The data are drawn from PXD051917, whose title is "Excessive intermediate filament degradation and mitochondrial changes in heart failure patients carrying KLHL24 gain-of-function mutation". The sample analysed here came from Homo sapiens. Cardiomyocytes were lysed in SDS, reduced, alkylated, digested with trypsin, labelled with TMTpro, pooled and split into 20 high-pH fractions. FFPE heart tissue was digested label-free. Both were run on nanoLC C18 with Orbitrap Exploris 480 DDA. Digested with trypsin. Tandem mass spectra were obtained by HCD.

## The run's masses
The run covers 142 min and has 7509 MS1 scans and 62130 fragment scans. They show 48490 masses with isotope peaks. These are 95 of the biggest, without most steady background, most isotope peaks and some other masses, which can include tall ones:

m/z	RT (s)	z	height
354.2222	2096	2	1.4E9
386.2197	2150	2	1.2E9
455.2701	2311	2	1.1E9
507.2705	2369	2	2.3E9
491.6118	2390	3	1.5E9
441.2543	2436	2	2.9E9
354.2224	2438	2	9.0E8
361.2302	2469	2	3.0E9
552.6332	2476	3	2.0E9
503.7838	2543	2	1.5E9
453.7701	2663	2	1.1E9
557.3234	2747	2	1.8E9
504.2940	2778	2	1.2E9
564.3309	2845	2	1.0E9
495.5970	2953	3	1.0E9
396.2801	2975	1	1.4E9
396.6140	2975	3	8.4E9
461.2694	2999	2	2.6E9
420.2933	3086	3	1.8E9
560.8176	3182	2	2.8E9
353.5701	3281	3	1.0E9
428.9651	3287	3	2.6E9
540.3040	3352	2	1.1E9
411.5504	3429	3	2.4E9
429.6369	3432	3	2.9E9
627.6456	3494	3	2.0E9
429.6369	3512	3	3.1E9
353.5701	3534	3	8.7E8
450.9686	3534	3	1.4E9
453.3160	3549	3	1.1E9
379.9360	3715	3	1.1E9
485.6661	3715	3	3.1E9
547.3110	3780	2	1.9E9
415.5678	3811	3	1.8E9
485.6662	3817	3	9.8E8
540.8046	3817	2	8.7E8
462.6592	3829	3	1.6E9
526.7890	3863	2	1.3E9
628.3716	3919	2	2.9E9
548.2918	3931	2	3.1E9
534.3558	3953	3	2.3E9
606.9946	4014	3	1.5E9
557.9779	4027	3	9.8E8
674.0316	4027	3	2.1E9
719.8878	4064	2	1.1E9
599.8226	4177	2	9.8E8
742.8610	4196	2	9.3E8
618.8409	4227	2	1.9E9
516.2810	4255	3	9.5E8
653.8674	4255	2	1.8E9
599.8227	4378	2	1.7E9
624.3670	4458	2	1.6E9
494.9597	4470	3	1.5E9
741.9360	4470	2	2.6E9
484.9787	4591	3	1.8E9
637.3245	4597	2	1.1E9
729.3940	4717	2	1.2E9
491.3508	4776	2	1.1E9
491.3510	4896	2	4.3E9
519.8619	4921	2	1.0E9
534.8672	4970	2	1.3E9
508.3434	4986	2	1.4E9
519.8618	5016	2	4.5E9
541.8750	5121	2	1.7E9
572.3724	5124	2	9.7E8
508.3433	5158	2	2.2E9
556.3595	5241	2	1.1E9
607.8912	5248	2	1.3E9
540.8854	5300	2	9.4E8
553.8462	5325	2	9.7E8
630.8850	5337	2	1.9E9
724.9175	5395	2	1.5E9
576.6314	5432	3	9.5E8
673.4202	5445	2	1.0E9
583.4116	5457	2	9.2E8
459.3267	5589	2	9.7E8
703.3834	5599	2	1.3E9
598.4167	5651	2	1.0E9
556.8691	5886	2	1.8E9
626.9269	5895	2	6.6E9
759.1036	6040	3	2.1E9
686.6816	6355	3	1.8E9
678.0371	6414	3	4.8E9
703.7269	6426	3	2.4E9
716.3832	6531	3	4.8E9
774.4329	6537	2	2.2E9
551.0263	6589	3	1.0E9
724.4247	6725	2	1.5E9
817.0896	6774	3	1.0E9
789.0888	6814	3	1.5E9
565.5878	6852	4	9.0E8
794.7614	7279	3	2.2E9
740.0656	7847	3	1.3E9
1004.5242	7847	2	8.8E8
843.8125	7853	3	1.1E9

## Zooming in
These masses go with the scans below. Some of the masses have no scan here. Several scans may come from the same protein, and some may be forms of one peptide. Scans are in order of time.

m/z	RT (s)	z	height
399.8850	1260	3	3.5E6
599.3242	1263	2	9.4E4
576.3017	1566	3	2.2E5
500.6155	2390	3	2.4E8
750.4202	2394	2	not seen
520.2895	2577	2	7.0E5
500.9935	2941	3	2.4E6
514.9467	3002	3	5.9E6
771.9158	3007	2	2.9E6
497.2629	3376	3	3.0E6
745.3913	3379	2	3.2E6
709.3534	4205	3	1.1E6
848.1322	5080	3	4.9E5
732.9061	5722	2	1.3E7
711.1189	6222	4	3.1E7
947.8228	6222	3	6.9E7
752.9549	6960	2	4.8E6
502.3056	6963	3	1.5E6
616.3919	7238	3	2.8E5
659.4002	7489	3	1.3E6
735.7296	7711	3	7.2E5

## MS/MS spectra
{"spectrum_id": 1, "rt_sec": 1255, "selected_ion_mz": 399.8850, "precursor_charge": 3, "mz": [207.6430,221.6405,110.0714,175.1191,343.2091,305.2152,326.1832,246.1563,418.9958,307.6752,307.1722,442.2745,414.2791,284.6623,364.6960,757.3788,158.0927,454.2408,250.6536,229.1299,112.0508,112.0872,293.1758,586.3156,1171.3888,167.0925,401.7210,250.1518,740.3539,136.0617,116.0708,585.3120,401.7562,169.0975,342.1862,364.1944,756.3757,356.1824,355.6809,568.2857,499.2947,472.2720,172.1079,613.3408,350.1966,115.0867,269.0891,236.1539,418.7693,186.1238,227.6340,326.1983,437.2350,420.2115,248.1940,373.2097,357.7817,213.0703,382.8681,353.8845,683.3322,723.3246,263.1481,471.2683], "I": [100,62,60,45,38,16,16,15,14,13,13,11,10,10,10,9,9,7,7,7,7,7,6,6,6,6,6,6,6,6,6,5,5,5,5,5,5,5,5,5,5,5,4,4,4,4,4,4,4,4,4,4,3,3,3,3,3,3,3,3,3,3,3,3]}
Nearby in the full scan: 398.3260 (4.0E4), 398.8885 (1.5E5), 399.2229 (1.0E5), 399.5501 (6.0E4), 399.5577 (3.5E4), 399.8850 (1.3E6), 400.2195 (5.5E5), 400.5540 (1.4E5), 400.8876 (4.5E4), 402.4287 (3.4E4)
What it could be:
1. [+304.2071]-HGNNQPAR 99%
Protein: Abl interactor 1 (ABI1, Q8IZP0)
Fragment ions:
b1^2: 221.6405
Imm-H: 110.0714
y1: 175.1191
y3: 343.2091
cleaved tag: 305.2152
y3-NH3: 326.1832
y2: 246.1563
b3^2: 307.1722
b1: 442.2745
a1: 414.2791
y1-NH3: 158.0927
y4-NH3: 454.2408
y2-NH3: 229.1299
Imm-R-NH3: 112.0872
b2^2: 250.1518
y5: 585.3120
internal PA: 169.0975
b4^2: 364.1944
y7: 756.3757
b4-NH3^2: 355.6809
y5-NH3: 568.2857
b2: 499.2947
y3^2: 172.1079
b3: 613.3408
y4: 471.2683

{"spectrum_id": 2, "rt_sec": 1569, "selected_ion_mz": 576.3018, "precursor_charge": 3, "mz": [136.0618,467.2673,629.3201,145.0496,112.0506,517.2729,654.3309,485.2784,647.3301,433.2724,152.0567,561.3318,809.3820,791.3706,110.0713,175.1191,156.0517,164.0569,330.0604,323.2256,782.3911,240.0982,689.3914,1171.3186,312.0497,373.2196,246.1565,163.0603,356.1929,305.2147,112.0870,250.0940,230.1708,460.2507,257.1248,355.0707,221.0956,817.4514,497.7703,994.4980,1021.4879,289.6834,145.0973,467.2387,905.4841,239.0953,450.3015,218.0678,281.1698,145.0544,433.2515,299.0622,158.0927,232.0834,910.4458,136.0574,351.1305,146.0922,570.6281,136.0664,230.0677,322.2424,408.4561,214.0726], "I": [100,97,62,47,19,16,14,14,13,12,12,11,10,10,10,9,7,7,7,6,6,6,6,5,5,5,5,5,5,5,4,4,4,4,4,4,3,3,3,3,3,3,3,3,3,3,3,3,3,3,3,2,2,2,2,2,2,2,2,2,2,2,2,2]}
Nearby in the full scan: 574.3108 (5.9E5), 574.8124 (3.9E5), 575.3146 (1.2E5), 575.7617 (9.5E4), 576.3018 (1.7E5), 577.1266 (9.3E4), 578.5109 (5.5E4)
What it could be:
1. [+304.2071]-QQQQQQHGSPTR 99%
Protein: Protein FAM117B (FAM117B, Q6P1L5)
Fragment ions:
y5: 517.2729
y6: 654.3309
b1: 433.2724
b2: 561.3318
Imm-H: 110.0713
y1: 175.1191
y7: 782.3911
b3: 689.3914
y3: 373.2196
y3-NH3: 356.1929
cleaved tag: 305.2147
Imm-R-NH3: 112.0870
y4: 460.2507
b4: 817.4514
y9-NH3: 1021.4879
y1-NH3: 158.0927
y8: 910.4458
p-NH3^3: 570.6281

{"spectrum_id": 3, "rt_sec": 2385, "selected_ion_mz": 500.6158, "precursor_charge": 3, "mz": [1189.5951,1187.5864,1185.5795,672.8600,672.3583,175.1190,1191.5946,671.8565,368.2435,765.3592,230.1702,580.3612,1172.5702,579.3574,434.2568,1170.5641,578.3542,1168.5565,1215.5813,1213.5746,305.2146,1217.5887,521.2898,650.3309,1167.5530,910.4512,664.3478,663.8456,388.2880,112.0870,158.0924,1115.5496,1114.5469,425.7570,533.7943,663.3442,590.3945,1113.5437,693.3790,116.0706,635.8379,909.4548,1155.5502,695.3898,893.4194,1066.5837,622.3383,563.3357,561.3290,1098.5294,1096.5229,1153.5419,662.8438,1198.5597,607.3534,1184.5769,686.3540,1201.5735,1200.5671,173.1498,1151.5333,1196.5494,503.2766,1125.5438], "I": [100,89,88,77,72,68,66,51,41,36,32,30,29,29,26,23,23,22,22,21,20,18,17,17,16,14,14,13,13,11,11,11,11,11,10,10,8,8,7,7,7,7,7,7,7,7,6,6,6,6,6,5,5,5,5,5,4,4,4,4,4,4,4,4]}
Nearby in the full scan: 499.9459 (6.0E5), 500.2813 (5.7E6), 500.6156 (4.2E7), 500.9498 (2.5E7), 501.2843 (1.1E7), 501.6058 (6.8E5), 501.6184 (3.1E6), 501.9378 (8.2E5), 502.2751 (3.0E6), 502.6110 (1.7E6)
What it could be:
1. [+304.2071]-ESEDQK[+304.2071]R 99%
Protein: MICOS complex subunit MIC19 (CHCHD3, Q9NX63)
Fragment ions:
y1: 175.1190
y3^2: 368.2435
b4: 765.3592
b1: 434.2568
cleaved tag: 305.2146
b2: 521.2898
b3: 650.3309
Imm-R-NH3: 112.0870
y1-NH3: 158.0924
y4^2: 425.7570
y6^2: 533.7943
y2-NH3: 590.3945
b5: 893.4194
y6: 1066.5837
a3: 622.3383
b2-H2O: 503.2766

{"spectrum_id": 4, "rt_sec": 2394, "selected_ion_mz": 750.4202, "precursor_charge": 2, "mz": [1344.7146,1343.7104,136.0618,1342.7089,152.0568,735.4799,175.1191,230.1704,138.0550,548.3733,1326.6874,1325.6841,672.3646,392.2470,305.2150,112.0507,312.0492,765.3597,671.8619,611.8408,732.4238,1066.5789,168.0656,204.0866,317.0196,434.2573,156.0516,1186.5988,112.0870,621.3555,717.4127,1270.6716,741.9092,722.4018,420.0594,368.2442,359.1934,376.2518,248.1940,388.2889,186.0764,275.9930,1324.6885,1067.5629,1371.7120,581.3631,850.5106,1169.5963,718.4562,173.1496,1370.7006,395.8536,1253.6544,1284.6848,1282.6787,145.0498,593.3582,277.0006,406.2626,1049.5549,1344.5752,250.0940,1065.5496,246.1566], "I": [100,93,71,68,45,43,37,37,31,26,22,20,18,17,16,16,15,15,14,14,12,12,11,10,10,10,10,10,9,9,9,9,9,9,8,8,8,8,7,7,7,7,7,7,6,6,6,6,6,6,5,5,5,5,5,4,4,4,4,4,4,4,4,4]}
The same neutral mass as scan 3, at another charge and at about the same time. The peaks in common include that scan's b1, b4, y1 and y6.
What it could be:
1. [+304.2071]-ESEDQK[+304.2071]R 90%
Protein: MICOS complex subunit MIC19 (CHCHD3, Q9NX63)
Fragment ions:
y3: 735.4799
y1: 175.1191
cleaved tag: 305.2150
b4: 765.3597
y6: 1066.5789
b1: 434.2573
Imm-R-NH3: 112.0870
p-NH3^2: 741.9092
y4: 850.5106
y3-NH3: 718.4562
a1: 406.2626
y6-NH3: 1049.5549

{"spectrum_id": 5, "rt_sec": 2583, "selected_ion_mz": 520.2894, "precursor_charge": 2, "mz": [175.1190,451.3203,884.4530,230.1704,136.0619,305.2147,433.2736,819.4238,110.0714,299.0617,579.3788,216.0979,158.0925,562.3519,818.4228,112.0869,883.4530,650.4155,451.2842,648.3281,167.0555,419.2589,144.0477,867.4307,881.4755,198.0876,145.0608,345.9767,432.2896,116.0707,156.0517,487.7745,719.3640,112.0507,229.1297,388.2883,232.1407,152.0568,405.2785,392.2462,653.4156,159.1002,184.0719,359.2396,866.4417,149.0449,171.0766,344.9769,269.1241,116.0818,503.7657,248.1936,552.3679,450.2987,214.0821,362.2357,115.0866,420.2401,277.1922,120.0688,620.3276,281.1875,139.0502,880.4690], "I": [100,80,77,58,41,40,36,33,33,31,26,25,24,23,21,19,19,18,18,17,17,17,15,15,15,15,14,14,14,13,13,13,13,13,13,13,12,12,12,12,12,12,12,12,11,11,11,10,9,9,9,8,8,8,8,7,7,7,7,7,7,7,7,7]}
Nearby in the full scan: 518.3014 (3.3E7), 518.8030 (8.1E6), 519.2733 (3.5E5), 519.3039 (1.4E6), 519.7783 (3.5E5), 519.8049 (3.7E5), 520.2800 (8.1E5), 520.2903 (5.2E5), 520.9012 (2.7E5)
What it could be:
1. [+304.2071]-SSSDIAR 45%
2. [+304.2071]-SSGLSER 5%
3. [+304.2071]-SSGISER 5%
Protein: Polyhomeotic-like protein 1 (PHC1, P78364) (or a close relative), if the peptide is right
Fragment ions (best match):
y1: 175.1190
cleaved tag: 305.2147
y1-NH3: 158.0925
Imm-R-NH3: 112.0869
a2: 451.2842
y6: 648.3281
y2-NH3: 229.1297
b1: 392.2462
y3: 359.2396

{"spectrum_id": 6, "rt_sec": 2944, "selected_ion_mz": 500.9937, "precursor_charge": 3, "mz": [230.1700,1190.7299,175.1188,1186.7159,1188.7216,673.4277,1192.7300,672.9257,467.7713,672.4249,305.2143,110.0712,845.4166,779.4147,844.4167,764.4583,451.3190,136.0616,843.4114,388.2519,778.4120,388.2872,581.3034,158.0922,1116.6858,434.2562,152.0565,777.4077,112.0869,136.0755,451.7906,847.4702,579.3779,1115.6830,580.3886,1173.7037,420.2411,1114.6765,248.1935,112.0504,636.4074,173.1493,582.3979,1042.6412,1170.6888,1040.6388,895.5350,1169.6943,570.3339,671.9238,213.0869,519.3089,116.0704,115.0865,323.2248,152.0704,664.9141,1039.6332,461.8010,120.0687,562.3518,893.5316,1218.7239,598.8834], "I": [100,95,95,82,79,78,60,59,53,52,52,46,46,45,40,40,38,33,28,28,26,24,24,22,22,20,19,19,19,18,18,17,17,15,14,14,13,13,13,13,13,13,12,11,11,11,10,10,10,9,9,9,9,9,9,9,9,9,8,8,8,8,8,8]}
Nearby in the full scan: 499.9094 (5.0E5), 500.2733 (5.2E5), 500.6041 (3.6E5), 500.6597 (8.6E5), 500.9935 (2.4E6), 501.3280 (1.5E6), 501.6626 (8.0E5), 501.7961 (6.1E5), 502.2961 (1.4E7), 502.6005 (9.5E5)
What it could be: no reliable match

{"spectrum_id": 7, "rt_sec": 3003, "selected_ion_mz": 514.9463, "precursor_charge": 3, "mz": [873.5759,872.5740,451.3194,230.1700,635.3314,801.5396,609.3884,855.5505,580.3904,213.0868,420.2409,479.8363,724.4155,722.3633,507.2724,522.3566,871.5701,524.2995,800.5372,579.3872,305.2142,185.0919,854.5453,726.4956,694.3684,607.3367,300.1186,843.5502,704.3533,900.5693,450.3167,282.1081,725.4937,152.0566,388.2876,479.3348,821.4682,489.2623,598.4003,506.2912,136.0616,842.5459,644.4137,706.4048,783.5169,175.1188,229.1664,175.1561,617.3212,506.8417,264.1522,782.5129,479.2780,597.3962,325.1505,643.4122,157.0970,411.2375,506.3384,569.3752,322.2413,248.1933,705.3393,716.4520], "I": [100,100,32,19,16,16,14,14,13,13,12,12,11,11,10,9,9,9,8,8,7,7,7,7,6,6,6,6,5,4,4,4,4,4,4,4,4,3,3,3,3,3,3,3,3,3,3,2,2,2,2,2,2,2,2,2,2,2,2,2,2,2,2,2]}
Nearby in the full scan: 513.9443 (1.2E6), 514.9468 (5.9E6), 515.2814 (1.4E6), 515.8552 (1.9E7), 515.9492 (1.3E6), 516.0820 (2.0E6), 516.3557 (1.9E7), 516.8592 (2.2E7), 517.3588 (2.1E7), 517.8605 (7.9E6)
What it could be:
1. [+304.2071]-DSQSPDSAK[+304.2071] 99%
Protein: Isoform 2 of Sorbin and SH3 domain-containing protein 2 (SORBS2, O94875-2) (or a close relative)
Fragment ions:
y1: 451.3194
b3: 635.3314
y3: 609.3884
b1: 420.2409
y4: 724.4155
b4: 722.3633
b2: 507.2724
y2: 522.3566
cleaved tag: 305.2142
a4: 694.3684
a3: 607.3367
internal SPD: 300.1186
b4-H2O: 704.3533
internal SPD-H2O: 282.1081
y5: 821.4682
b2-H2O: 489.2623
y4-H2O: 706.4048
b3-H2O: 617.3212
a2: 479.2780
y5^2: 411.2375
b4-NH3: 705.3393

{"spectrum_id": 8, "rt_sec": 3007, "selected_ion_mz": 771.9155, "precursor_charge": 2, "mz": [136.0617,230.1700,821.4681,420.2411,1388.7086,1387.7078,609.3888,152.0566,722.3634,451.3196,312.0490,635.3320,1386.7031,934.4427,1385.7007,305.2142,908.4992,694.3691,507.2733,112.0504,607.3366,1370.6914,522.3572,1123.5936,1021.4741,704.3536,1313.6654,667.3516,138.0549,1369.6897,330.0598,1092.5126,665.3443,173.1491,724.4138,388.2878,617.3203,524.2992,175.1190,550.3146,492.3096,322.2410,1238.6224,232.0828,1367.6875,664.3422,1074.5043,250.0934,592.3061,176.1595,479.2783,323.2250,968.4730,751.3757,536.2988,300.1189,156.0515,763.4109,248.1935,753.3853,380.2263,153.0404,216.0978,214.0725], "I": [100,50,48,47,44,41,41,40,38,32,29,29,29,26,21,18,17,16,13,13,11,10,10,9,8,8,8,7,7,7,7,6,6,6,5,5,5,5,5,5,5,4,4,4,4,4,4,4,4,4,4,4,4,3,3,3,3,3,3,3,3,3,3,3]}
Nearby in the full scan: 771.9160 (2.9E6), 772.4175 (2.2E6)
Same neutral mass as scan 7, at another charge and at about the same time. Recurring here: that scan's b2, b3, b4, y1, y2, y3, y4 and y5.
What it could be:
1. [+304.2071]-DSQSPDSAK[+304.2071] 99%
Protein: Isoform 2 of Sorbin and SH3 domain-containing protein 2 (SORBS2, O94875-2) (or a close relative)
Fragment ions:
y5: 821.4681
b1: 420.2411
y3: 609.3888
b4: 722.3634
y1: 451.3196
b3: 635.3320
b6: 934.4427
cleaved tag: 305.2142
y6: 908.4992
a4: 694.3691
b2: 507.2733
a3: 607.3366
y2: 522.3572
y8: 1123.5936
b7: 1021.4741
b4-H2O: 704.3536
b8: 1092.5126
y4: 724.4138
b3-H2O: 617.3203
b8-H2O: 1074.5043
a2: 479.2783
internal SPD: 300.1189

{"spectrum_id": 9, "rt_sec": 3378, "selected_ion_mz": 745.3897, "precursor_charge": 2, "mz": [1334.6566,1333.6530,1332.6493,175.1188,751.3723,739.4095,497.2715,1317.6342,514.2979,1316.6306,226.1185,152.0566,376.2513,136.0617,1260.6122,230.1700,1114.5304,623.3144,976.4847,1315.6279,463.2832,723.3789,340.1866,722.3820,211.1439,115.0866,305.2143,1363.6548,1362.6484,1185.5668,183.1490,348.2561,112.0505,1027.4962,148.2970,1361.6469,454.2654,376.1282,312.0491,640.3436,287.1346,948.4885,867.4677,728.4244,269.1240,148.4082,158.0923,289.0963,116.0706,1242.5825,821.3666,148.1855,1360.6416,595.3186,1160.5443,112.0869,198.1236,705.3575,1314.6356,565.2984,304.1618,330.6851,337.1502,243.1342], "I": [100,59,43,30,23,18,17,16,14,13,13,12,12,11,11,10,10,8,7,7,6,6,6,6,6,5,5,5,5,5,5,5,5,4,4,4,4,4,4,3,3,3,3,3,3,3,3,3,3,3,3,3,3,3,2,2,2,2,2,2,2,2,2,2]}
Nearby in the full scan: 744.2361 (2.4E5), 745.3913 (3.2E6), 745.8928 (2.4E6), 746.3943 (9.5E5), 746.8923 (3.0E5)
What it could be:
1. [+304.2071]-ASC[+57.0215]QPQPLER 99%
Protein: Oxysterol-binding protein-related protein 2 (OSBPL2, Q9H1P3)
Fragment ions:
y1: 175.1188
b4: 751.3723
y6: 739.4095
y4-NH3: 497.2715
y4: 514.2979
b1: 376.2513
y9: 1114.5304
b3: 623.3144
b6: 976.4847
b2: 463.2832
a4: 723.3789
internal PLE: 340.1866
y6-NH3: 722.3820
cleaved tag: 305.2143
a1: 348.2561
y8: 1027.4962
internal SC[+57.0215]Q: 376.1282
y2-NH3: 287.1346
a6: 948.4885
y7: 867.4677
y1-NH3: 158.0923
a3: 595.3186
Imm-R-NH3: 112.0869
internal PQPLE: 565.2984
y2: 304.1618

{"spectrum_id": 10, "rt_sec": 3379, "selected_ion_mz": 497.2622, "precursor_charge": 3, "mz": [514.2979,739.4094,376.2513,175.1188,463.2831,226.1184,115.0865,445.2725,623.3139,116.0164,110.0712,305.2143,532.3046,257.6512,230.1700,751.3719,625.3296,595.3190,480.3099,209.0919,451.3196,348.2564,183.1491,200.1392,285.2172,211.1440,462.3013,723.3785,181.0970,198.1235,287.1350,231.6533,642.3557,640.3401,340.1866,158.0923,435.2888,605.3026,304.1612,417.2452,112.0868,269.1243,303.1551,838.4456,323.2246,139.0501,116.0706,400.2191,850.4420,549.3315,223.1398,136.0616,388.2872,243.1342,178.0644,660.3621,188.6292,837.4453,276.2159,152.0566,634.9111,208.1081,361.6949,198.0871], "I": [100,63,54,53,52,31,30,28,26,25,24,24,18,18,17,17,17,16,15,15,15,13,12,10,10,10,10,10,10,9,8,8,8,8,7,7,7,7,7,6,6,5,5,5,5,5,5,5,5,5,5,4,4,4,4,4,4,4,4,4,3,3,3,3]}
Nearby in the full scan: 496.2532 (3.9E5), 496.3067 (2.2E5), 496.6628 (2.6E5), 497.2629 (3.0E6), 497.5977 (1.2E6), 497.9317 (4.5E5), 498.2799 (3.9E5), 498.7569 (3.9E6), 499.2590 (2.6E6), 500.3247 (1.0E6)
Same neutral mass as scan 9, at another charge and at about the same time. Recurring here: that scan's b1, b2, b3, b4, y1, y2, y4 and y6.
What it could be:
1. [+304.2071]-ASC[+57.0215]QPQPLER 99%
Protein: Oxysterol-binding protein-related protein 2 (OSBPL2, Q9H1P3)
Fragment ions:
y4: 514.2979
y6: 739.4094
b1: 376.2513
y1: 175.1188
b2: 463.2831
internal QP: 226.1184
b2-H2O: 445.2725
b3: 623.3139
cleaved tag: 305.2143
y4^2: 257.6512
b4: 751.3719
y5-NH3: 625.3296
a3: 595.3190
a1: 348.2564
internal PL-CO: 183.1491
internal PL: 211.1440
a4: 723.3785
internal QP-CO: 198.1235
y2-NH3: 287.1350
y5: 642.3557
internal PLE: 340.1866
y1-NH3: 158.0923
a2: 435.2888
b3-H2O: 605.3026
y2: 304.1612
y3: 417.2452
Imm-R-NH3: 112.0868
y3-NH3: 400.2191
y7-NH3: 850.4420
internal LE: 243.1342
y6-NH3^2: 361.6949

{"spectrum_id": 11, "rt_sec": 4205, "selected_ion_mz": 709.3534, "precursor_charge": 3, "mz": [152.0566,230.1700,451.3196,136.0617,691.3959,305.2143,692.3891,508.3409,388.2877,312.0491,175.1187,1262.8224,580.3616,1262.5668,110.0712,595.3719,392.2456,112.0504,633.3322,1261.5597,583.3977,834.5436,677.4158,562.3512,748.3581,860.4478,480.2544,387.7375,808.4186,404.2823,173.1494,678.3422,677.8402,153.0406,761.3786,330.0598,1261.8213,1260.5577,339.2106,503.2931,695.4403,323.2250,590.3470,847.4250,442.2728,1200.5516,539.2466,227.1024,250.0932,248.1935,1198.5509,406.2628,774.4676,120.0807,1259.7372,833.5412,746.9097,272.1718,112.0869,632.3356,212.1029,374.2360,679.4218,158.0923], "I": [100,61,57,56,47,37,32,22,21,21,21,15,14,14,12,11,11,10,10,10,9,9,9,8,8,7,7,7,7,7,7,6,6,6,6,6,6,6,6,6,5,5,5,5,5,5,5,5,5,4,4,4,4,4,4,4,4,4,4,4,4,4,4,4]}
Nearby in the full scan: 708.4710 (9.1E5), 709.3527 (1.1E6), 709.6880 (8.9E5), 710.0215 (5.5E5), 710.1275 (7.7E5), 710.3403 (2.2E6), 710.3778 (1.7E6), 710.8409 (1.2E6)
What it could be:
1. [+304.2071]-VSAMDNTQQVDGSASVGR 90%
Protein: Band 4.1-like protein 1 (EPB41L1, Q9H4G0)
Fragment ions:
cleaved tag: 305.2143
y1: 175.1187
y7: 633.3322
b3: 562.3512
y8: 748.3581
b5: 808.4186
b1: 404.2823
y9: 847.4250
Imm-R-NH3: 112.0869
y1-NH3: 158.0923

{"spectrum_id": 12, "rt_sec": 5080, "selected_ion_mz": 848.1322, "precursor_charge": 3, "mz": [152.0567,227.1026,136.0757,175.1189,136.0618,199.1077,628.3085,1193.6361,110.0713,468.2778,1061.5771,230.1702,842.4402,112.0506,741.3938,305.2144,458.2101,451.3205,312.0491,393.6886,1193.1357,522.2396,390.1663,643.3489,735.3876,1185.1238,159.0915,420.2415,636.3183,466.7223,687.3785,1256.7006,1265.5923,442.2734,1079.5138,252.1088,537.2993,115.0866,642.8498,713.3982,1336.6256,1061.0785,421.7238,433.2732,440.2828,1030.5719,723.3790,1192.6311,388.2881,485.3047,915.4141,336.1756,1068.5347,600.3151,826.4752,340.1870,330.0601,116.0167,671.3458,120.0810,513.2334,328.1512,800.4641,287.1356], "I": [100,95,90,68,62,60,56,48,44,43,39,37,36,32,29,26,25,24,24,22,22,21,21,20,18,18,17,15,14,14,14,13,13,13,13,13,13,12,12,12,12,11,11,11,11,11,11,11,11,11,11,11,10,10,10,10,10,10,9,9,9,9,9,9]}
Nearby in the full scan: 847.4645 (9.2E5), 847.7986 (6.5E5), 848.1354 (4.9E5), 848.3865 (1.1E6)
What it could be:
1. [+304.2071]-DGRPLPQTDQVQTLGGGEVLR at M+2 75%
Protein: Hemicentin-1 (HMCN1, Q96RW7), if the peptide is right
Fragment ions:
y1: 175.1189
y20^2+i: 1061.5771
cleaved tag: 305.2144
b9^2+i: 643.3489
b1: 420.2415
y7: 687.3785
y12: 1256.7006
b9^2: 642.8498
b4-NH3: 713.3982
y20^2: 1061.0785
b5-NH3: 826.4752
y8: 800.4641

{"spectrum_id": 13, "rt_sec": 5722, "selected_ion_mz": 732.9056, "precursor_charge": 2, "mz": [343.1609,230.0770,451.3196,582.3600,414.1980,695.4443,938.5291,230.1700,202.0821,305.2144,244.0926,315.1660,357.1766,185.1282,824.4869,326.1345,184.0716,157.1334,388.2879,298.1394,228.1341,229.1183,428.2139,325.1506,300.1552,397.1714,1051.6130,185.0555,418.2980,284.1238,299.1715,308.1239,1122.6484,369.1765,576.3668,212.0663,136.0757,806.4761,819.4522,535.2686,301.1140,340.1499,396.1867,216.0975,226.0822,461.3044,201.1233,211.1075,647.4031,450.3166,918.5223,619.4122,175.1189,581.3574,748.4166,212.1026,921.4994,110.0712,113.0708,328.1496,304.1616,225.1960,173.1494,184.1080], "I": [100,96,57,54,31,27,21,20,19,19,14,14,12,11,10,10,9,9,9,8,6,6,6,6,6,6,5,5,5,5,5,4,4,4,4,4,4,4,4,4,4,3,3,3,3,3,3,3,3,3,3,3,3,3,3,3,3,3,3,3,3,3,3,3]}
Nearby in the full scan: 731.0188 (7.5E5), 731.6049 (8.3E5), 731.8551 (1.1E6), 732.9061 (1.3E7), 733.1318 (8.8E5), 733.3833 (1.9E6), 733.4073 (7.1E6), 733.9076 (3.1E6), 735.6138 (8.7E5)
What it could be: not identified

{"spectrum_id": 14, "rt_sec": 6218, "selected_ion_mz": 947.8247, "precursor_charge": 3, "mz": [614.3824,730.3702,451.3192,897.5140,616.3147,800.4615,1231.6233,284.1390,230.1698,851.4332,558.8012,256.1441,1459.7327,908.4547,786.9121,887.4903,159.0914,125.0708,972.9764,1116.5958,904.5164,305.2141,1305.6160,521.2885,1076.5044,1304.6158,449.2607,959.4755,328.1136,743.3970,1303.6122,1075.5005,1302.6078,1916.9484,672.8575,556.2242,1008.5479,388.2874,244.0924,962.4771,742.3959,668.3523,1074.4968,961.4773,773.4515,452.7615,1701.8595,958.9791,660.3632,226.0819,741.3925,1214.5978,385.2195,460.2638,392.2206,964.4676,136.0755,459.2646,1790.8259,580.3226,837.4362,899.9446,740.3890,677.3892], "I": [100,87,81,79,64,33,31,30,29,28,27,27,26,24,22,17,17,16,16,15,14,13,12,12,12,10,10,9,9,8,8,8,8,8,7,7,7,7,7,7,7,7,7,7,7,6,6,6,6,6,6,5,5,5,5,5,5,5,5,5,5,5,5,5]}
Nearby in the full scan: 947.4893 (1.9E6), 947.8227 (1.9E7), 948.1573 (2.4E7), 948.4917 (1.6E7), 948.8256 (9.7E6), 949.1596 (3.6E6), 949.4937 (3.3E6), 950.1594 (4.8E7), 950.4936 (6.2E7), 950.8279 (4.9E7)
What it could be:
1. [+304.2071]-TDRINPDDIDLENEPWYK[+304.2071] 99%
Protein: Isoform 2 of Sorbin and SH3 domain-containing protein 2 (SORBS2, O94875-2)
Fragment ions:
y2: 614.3824
b10^2: 730.3702
y1: 451.3192
y4: 897.5140
b8^2: 616.3147
y3: 800.4615
b8: 1231.6233
internal PW: 284.1390
b12^2: 851.4332
b7^2: 558.8012
internal PW-CO: 256.1441
b10: 1459.7327
b13^2: 908.4547
b11^2: 786.9121
b5-NH3: 887.4903
Imm-W: 159.0914
b14^2: 972.9764
b7: 1116.5958
b5: 904.5164
cleaved tag: 305.2141
b2: 521.2885
y4^2: 449.2607
internal PDD: 328.1136
b9^2: 672.8575
internal PDDID: 556.2242
y5-H2O: 1008.5479
internal EN: 244.0924
b4-NH3: 773.4515
b5^2: 452.7615
b12: 1701.8595
b3-NH3: 660.3632
internal EN-H2O: 226.0819
b8-NH3: 1214.5978
internal DRI: 385.2195
y3-NH3^2: 392.2206
b14-NH3^2: 964.4676
Imm-Y: 136.0755
b13-NH3^2: 899.9446
b3: 677.3892

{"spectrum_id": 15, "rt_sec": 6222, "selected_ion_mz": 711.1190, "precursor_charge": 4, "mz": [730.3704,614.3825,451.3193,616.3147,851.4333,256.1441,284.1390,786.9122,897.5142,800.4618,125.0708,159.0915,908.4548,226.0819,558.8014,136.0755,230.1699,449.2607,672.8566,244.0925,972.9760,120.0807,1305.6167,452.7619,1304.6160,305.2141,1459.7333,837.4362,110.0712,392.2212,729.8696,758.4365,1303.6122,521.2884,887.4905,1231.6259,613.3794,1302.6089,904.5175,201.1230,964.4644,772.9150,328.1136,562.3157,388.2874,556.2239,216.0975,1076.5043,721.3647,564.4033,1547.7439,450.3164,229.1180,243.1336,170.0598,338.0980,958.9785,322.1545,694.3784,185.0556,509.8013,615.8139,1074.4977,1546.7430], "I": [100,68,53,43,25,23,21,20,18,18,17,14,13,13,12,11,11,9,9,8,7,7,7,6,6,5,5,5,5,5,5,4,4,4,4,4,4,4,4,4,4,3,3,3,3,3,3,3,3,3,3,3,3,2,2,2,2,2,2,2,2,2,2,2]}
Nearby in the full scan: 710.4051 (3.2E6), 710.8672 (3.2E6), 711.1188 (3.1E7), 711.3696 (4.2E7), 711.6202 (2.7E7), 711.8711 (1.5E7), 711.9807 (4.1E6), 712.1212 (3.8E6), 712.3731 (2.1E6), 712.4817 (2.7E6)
Same neutral mass as scan 14, in a different charge state and at about the same time. The peaks in common include scan 14's b12^2, b13^2, b14^2, y1, y2, y3, y4 and y4^2.
What it could be:
1. [+304.2071]-TDRINPDDIDLENEPWYK[+304.2071] 99%
Protein: Isoform 2 of Sorbin and SH3 domain-containing protein 2 (SORBS2, O94875-2)
Fragment ions:
b10^2: 730.3704
y2: 614.3825
y1: 451.3193
b8^2: 616.3147
b12^2: 851.4333
internal PW-CO: 256.1441
internal PW: 284.1390
b11^2: 786.9122
y4: 897.5142
y3: 800.4618
Imm-W: 159.0915
b13^2: 908.4548
internal EN-H2O: 226.0819
b7^2: 558.8014
Imm-Y: 136.0755
y4^2: 449.2607
b9^2: 672.8566
internal EN: 244.0925
b14^2: 972.9760
b5^2: 452.7619
cleaved tag: 305.2141
b10: 1459.7333
y3-NH3^2: 392.2212
b2: 521.2884
b5-NH3: 887.4905
b8: 1231.6259
b5: 904.5175
internal DI-CO: 201.1230
b14-NH3^2: 964.4644
internal PDD: 328.1136
internal PDDID: 556.2239
internal EN-CO: 216.0975
b10-H2O^2: 721.3647
internal DI: 229.1180
internal LE: 243.1336

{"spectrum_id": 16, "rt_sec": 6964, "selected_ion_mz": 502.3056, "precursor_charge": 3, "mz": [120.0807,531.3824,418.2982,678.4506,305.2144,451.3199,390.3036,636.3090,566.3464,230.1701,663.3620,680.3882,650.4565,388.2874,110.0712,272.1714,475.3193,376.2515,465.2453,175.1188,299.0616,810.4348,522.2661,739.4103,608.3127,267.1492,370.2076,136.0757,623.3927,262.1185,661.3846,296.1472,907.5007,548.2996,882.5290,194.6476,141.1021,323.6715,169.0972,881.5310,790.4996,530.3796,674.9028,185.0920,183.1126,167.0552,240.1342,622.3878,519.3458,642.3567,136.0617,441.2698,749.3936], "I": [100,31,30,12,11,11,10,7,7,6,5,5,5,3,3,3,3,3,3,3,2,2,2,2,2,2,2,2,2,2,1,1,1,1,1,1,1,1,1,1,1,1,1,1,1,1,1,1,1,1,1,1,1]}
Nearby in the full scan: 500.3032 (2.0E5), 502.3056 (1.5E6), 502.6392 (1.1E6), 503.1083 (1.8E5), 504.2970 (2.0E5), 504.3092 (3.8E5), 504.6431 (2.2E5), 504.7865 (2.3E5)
What it could be:
1. [+304.2071]-ILFFNDK[+304.2071] 99%
Protein: Transcription initiation factor IIE subunit beta (GTF2E2, P29084)
Fragment ions:
Imm-F: 120.0807
b2: 531.3824
b1: 418.2982
b3: 678.4506
cleaved tag: 305.2144
y1: 451.3199
a1: 390.3036
y2: 566.3464
y3-NH3: 663.3620
y3: 680.3882
a3: 650.4565
y4-NH3: 810.4348
internal FN: 262.1185

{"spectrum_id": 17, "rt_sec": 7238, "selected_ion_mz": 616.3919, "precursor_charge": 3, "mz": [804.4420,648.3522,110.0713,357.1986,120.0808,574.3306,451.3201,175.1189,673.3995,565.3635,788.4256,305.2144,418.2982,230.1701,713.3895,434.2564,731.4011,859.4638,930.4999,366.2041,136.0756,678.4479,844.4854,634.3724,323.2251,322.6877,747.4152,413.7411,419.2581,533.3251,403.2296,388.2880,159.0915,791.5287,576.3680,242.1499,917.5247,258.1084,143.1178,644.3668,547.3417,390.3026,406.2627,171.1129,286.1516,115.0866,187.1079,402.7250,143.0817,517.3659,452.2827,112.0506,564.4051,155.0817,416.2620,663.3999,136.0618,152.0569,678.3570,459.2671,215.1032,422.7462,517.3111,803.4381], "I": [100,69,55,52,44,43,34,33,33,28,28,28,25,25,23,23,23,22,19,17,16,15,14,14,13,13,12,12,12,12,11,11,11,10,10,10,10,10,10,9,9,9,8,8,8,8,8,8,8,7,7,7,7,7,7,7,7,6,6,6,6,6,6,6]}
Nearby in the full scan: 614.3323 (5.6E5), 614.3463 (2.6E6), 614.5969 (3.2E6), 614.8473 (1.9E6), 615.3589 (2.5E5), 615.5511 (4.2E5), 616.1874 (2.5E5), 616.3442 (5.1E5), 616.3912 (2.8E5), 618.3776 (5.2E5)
What it could be:
1. [+304.2071]-GGPQSLVILLNK[+304.2071] 90%
Protein: Hemicentin-1 (HMCN1, Q96RW7)
Fragment ions:
y1: 451.3201
y2: 565.3635
cleaved tag: 305.2144
b5-H2O: 713.3895
b5: 731.4011
y3: 678.4479
b6: 844.4854
b2: 419.2581
y4: 791.5287
b4: 644.3668
Looks chimeric with: [+304.2071]-EVDVGLAADVGTLQR/3 at m/z 616.34, with y1 175.1189, y3 416.2620, y4 517.3111, b2 533.3251, y5 574.3306, b3 648.3522, y6 673.3995, y7 788.4256, b5 804.4420, y8 859.4638, b6 917.5247, y9 930.4999

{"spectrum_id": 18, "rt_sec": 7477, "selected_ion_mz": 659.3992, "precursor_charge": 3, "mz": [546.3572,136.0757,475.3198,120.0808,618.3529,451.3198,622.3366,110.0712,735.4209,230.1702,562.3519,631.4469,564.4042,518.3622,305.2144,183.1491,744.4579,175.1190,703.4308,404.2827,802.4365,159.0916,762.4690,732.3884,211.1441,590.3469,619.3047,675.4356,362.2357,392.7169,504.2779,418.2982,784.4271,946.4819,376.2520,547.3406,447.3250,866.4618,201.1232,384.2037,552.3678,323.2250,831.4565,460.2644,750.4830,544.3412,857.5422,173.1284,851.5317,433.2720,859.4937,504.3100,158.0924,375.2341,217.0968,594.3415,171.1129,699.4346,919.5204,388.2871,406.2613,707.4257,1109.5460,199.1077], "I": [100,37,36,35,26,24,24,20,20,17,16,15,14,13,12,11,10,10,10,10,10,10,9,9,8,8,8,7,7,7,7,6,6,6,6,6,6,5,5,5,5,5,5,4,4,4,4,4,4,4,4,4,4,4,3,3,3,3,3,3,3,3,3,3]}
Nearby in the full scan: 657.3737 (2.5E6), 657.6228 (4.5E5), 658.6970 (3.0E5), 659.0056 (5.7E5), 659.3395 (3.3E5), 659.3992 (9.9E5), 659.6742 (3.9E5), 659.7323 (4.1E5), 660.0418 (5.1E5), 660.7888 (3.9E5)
What it could be:
1. [+304.2071]-AAGNPSPILTWLK[+304.2071] 99%
Protein: Hemicentin-1 (HMCN1, Q96RW7)
Fragment ions:
b4: 618.3529
y1: 451.3198
y2: 564.4042
cleaved tag: 305.2144
b6: 802.4365
Imm-W: 159.0916
b6-H2O: 784.4271
b1: 376.2520
y3: 750.4830
y4: 851.5317
b3: 504.3100
Looks chimeric with: [+304.2071]-TSELMYDVLDESLR/3 at m/z 659.01, with y1 175.1190, y3 375.2341, y4 504.2779, y5 619.3047, b3 622.3366, y6 732.3884, b4 735.4209, y7 831.4565, b5 866.4618, y8 946.4819, y9 1109.5460

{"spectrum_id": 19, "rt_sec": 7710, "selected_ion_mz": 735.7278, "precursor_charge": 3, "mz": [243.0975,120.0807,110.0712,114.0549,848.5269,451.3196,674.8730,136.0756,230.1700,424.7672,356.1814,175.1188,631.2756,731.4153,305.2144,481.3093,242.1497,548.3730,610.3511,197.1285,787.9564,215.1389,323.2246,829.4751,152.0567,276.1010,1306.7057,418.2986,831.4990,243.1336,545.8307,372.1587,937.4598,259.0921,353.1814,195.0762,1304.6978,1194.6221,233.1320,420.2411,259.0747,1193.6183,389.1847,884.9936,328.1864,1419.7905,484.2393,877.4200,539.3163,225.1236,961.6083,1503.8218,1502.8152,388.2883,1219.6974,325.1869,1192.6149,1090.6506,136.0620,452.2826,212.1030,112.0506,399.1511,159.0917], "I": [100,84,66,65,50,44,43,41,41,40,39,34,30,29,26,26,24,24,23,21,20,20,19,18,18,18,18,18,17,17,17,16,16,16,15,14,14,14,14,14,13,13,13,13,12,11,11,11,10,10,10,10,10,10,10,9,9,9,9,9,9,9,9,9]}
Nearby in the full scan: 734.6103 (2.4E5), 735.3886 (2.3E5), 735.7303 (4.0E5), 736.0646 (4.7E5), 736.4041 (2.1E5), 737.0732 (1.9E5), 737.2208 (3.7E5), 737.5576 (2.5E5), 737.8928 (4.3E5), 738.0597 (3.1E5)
What it could be:
1. [+42.0106]-AELQM[+15.9949]LLEEEIPSGK[+304.2071]R 99%
Protein: Abl interactor 1 (ABI1, Q8IZP0)
Fragment ions:
b2: 243.0975
b1: 114.0549
y5: 848.5269
y9^2: 674.8730
y5^2: 424.7672
b3: 356.1814
y1: 175.1188
b5: 631.2756
y10^2: 731.4153
cleaved tag: 305.2144
y6^2: 481.3093
internal LQ: 242.1497
y8^2: 610.3511
y11^2: 787.9564
internal EL-CO: 215.1389
internal QM[+15.9949]: 276.1010
y5-NH3: 831.4990
internal EL: 243.1336
y7^2: 545.8307
internal EE: 259.0921
internal LQM[+15.9949]: 389.1847
a3: 328.1864
b4: 484.2393
internal EL-H2O: 225.1236
y6: 961.6083
y8: 1219.6974
y7: 1090.6506

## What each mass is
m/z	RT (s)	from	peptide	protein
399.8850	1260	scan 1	[+304.2071]-HGNNQPAR	ABI1
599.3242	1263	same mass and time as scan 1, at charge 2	[+304.2071]-HGNNQPAR	ABI1
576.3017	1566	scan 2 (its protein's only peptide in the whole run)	[+304.2071]-QQQQQQHGSPTR	FAM117B (rests on one peptide)
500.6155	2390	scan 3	[+304.2071]-ESEDQK[+304.2071]R	CHCHD3
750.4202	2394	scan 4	[+304.2071]-ESEDQK[+304.2071]R	CHCHD3
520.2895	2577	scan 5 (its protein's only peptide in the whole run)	[+304.2071]-SSSDIAR (only a guess)	PHC1 (or a close relative), if the peptide is right (rests on one peptide)
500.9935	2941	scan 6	not assigned	-
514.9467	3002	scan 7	[+304.2071]-DSQSPDSAK[+304.2071]	SORBS2 (or a close relative)
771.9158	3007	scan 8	[+304.2071]-DSQSPDSAK[+304.2071]	SORBS2 (or a close relative)
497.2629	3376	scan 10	[+304.2071]-ASC[+57.0215]QPQPLER	OSBPL2
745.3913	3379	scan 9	[+304.2071]-ASC[+57.0215]QPQPLER	OSBPL2
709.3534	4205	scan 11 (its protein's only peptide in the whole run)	[+304.2071]-VSAMDNTQQVDGSASVGR	EPB41L1 (rests on one peptide)
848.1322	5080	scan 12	[+304.2071]-DGRPLPQTDQVQTLGGGEVLR at M+2 (uncertain)	HMCN1, if the peptide is right
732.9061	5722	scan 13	not assigned	-
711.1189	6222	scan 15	[+304.2071]-TDRINPDDIDLENEPWYK[+304.2071]	SORBS2
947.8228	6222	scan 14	[+304.2071]-TDRINPDDIDLENEPWYK[+304.2071]	SORBS2
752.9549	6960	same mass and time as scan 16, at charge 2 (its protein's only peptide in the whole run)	[+304.2071]-ILFFNDK[+304.2071]	GTF2E2 (rests on one peptide)
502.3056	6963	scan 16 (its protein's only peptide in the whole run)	[+304.2071]-ILFFNDK[+304.2071]	GTF2E2 (rests on one peptide)
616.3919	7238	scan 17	[+304.2071]-GGPQSLVILLNK[+304.2071]	HMCN1
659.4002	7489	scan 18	[+304.2071]-AAGNPSPILTWLK[+304.2071]	HMCN1
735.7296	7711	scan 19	[+42.0106]-AELQM[+15.9949]LLEEEIPSGK[+304.2071]R	ABI1

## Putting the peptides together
- Scans 1 and 19: 2 peptides of Abl interactor 1 (ABI1, Q8IZP0). These scans cover residues 2-17 and 160-167 of its 508 residues.
- Scans 7, 8, 14 and 15: 2 peptides of Isoform 2 of Sorbin and SH3 domain-containing protein 2 (SORBS2, O94875-2). These scans cover residues 6-14 and 275-292 of its 666 residues. 1 of the peptides could also come from a close relative.
- Scans 17 and 18: 2 peptides of Hemicentin-1 (HMCN1, Q96RW7). These scans cover residues 1665-1677 and 3717-3728 of its 5635 residues. Scan 12 may belong here too.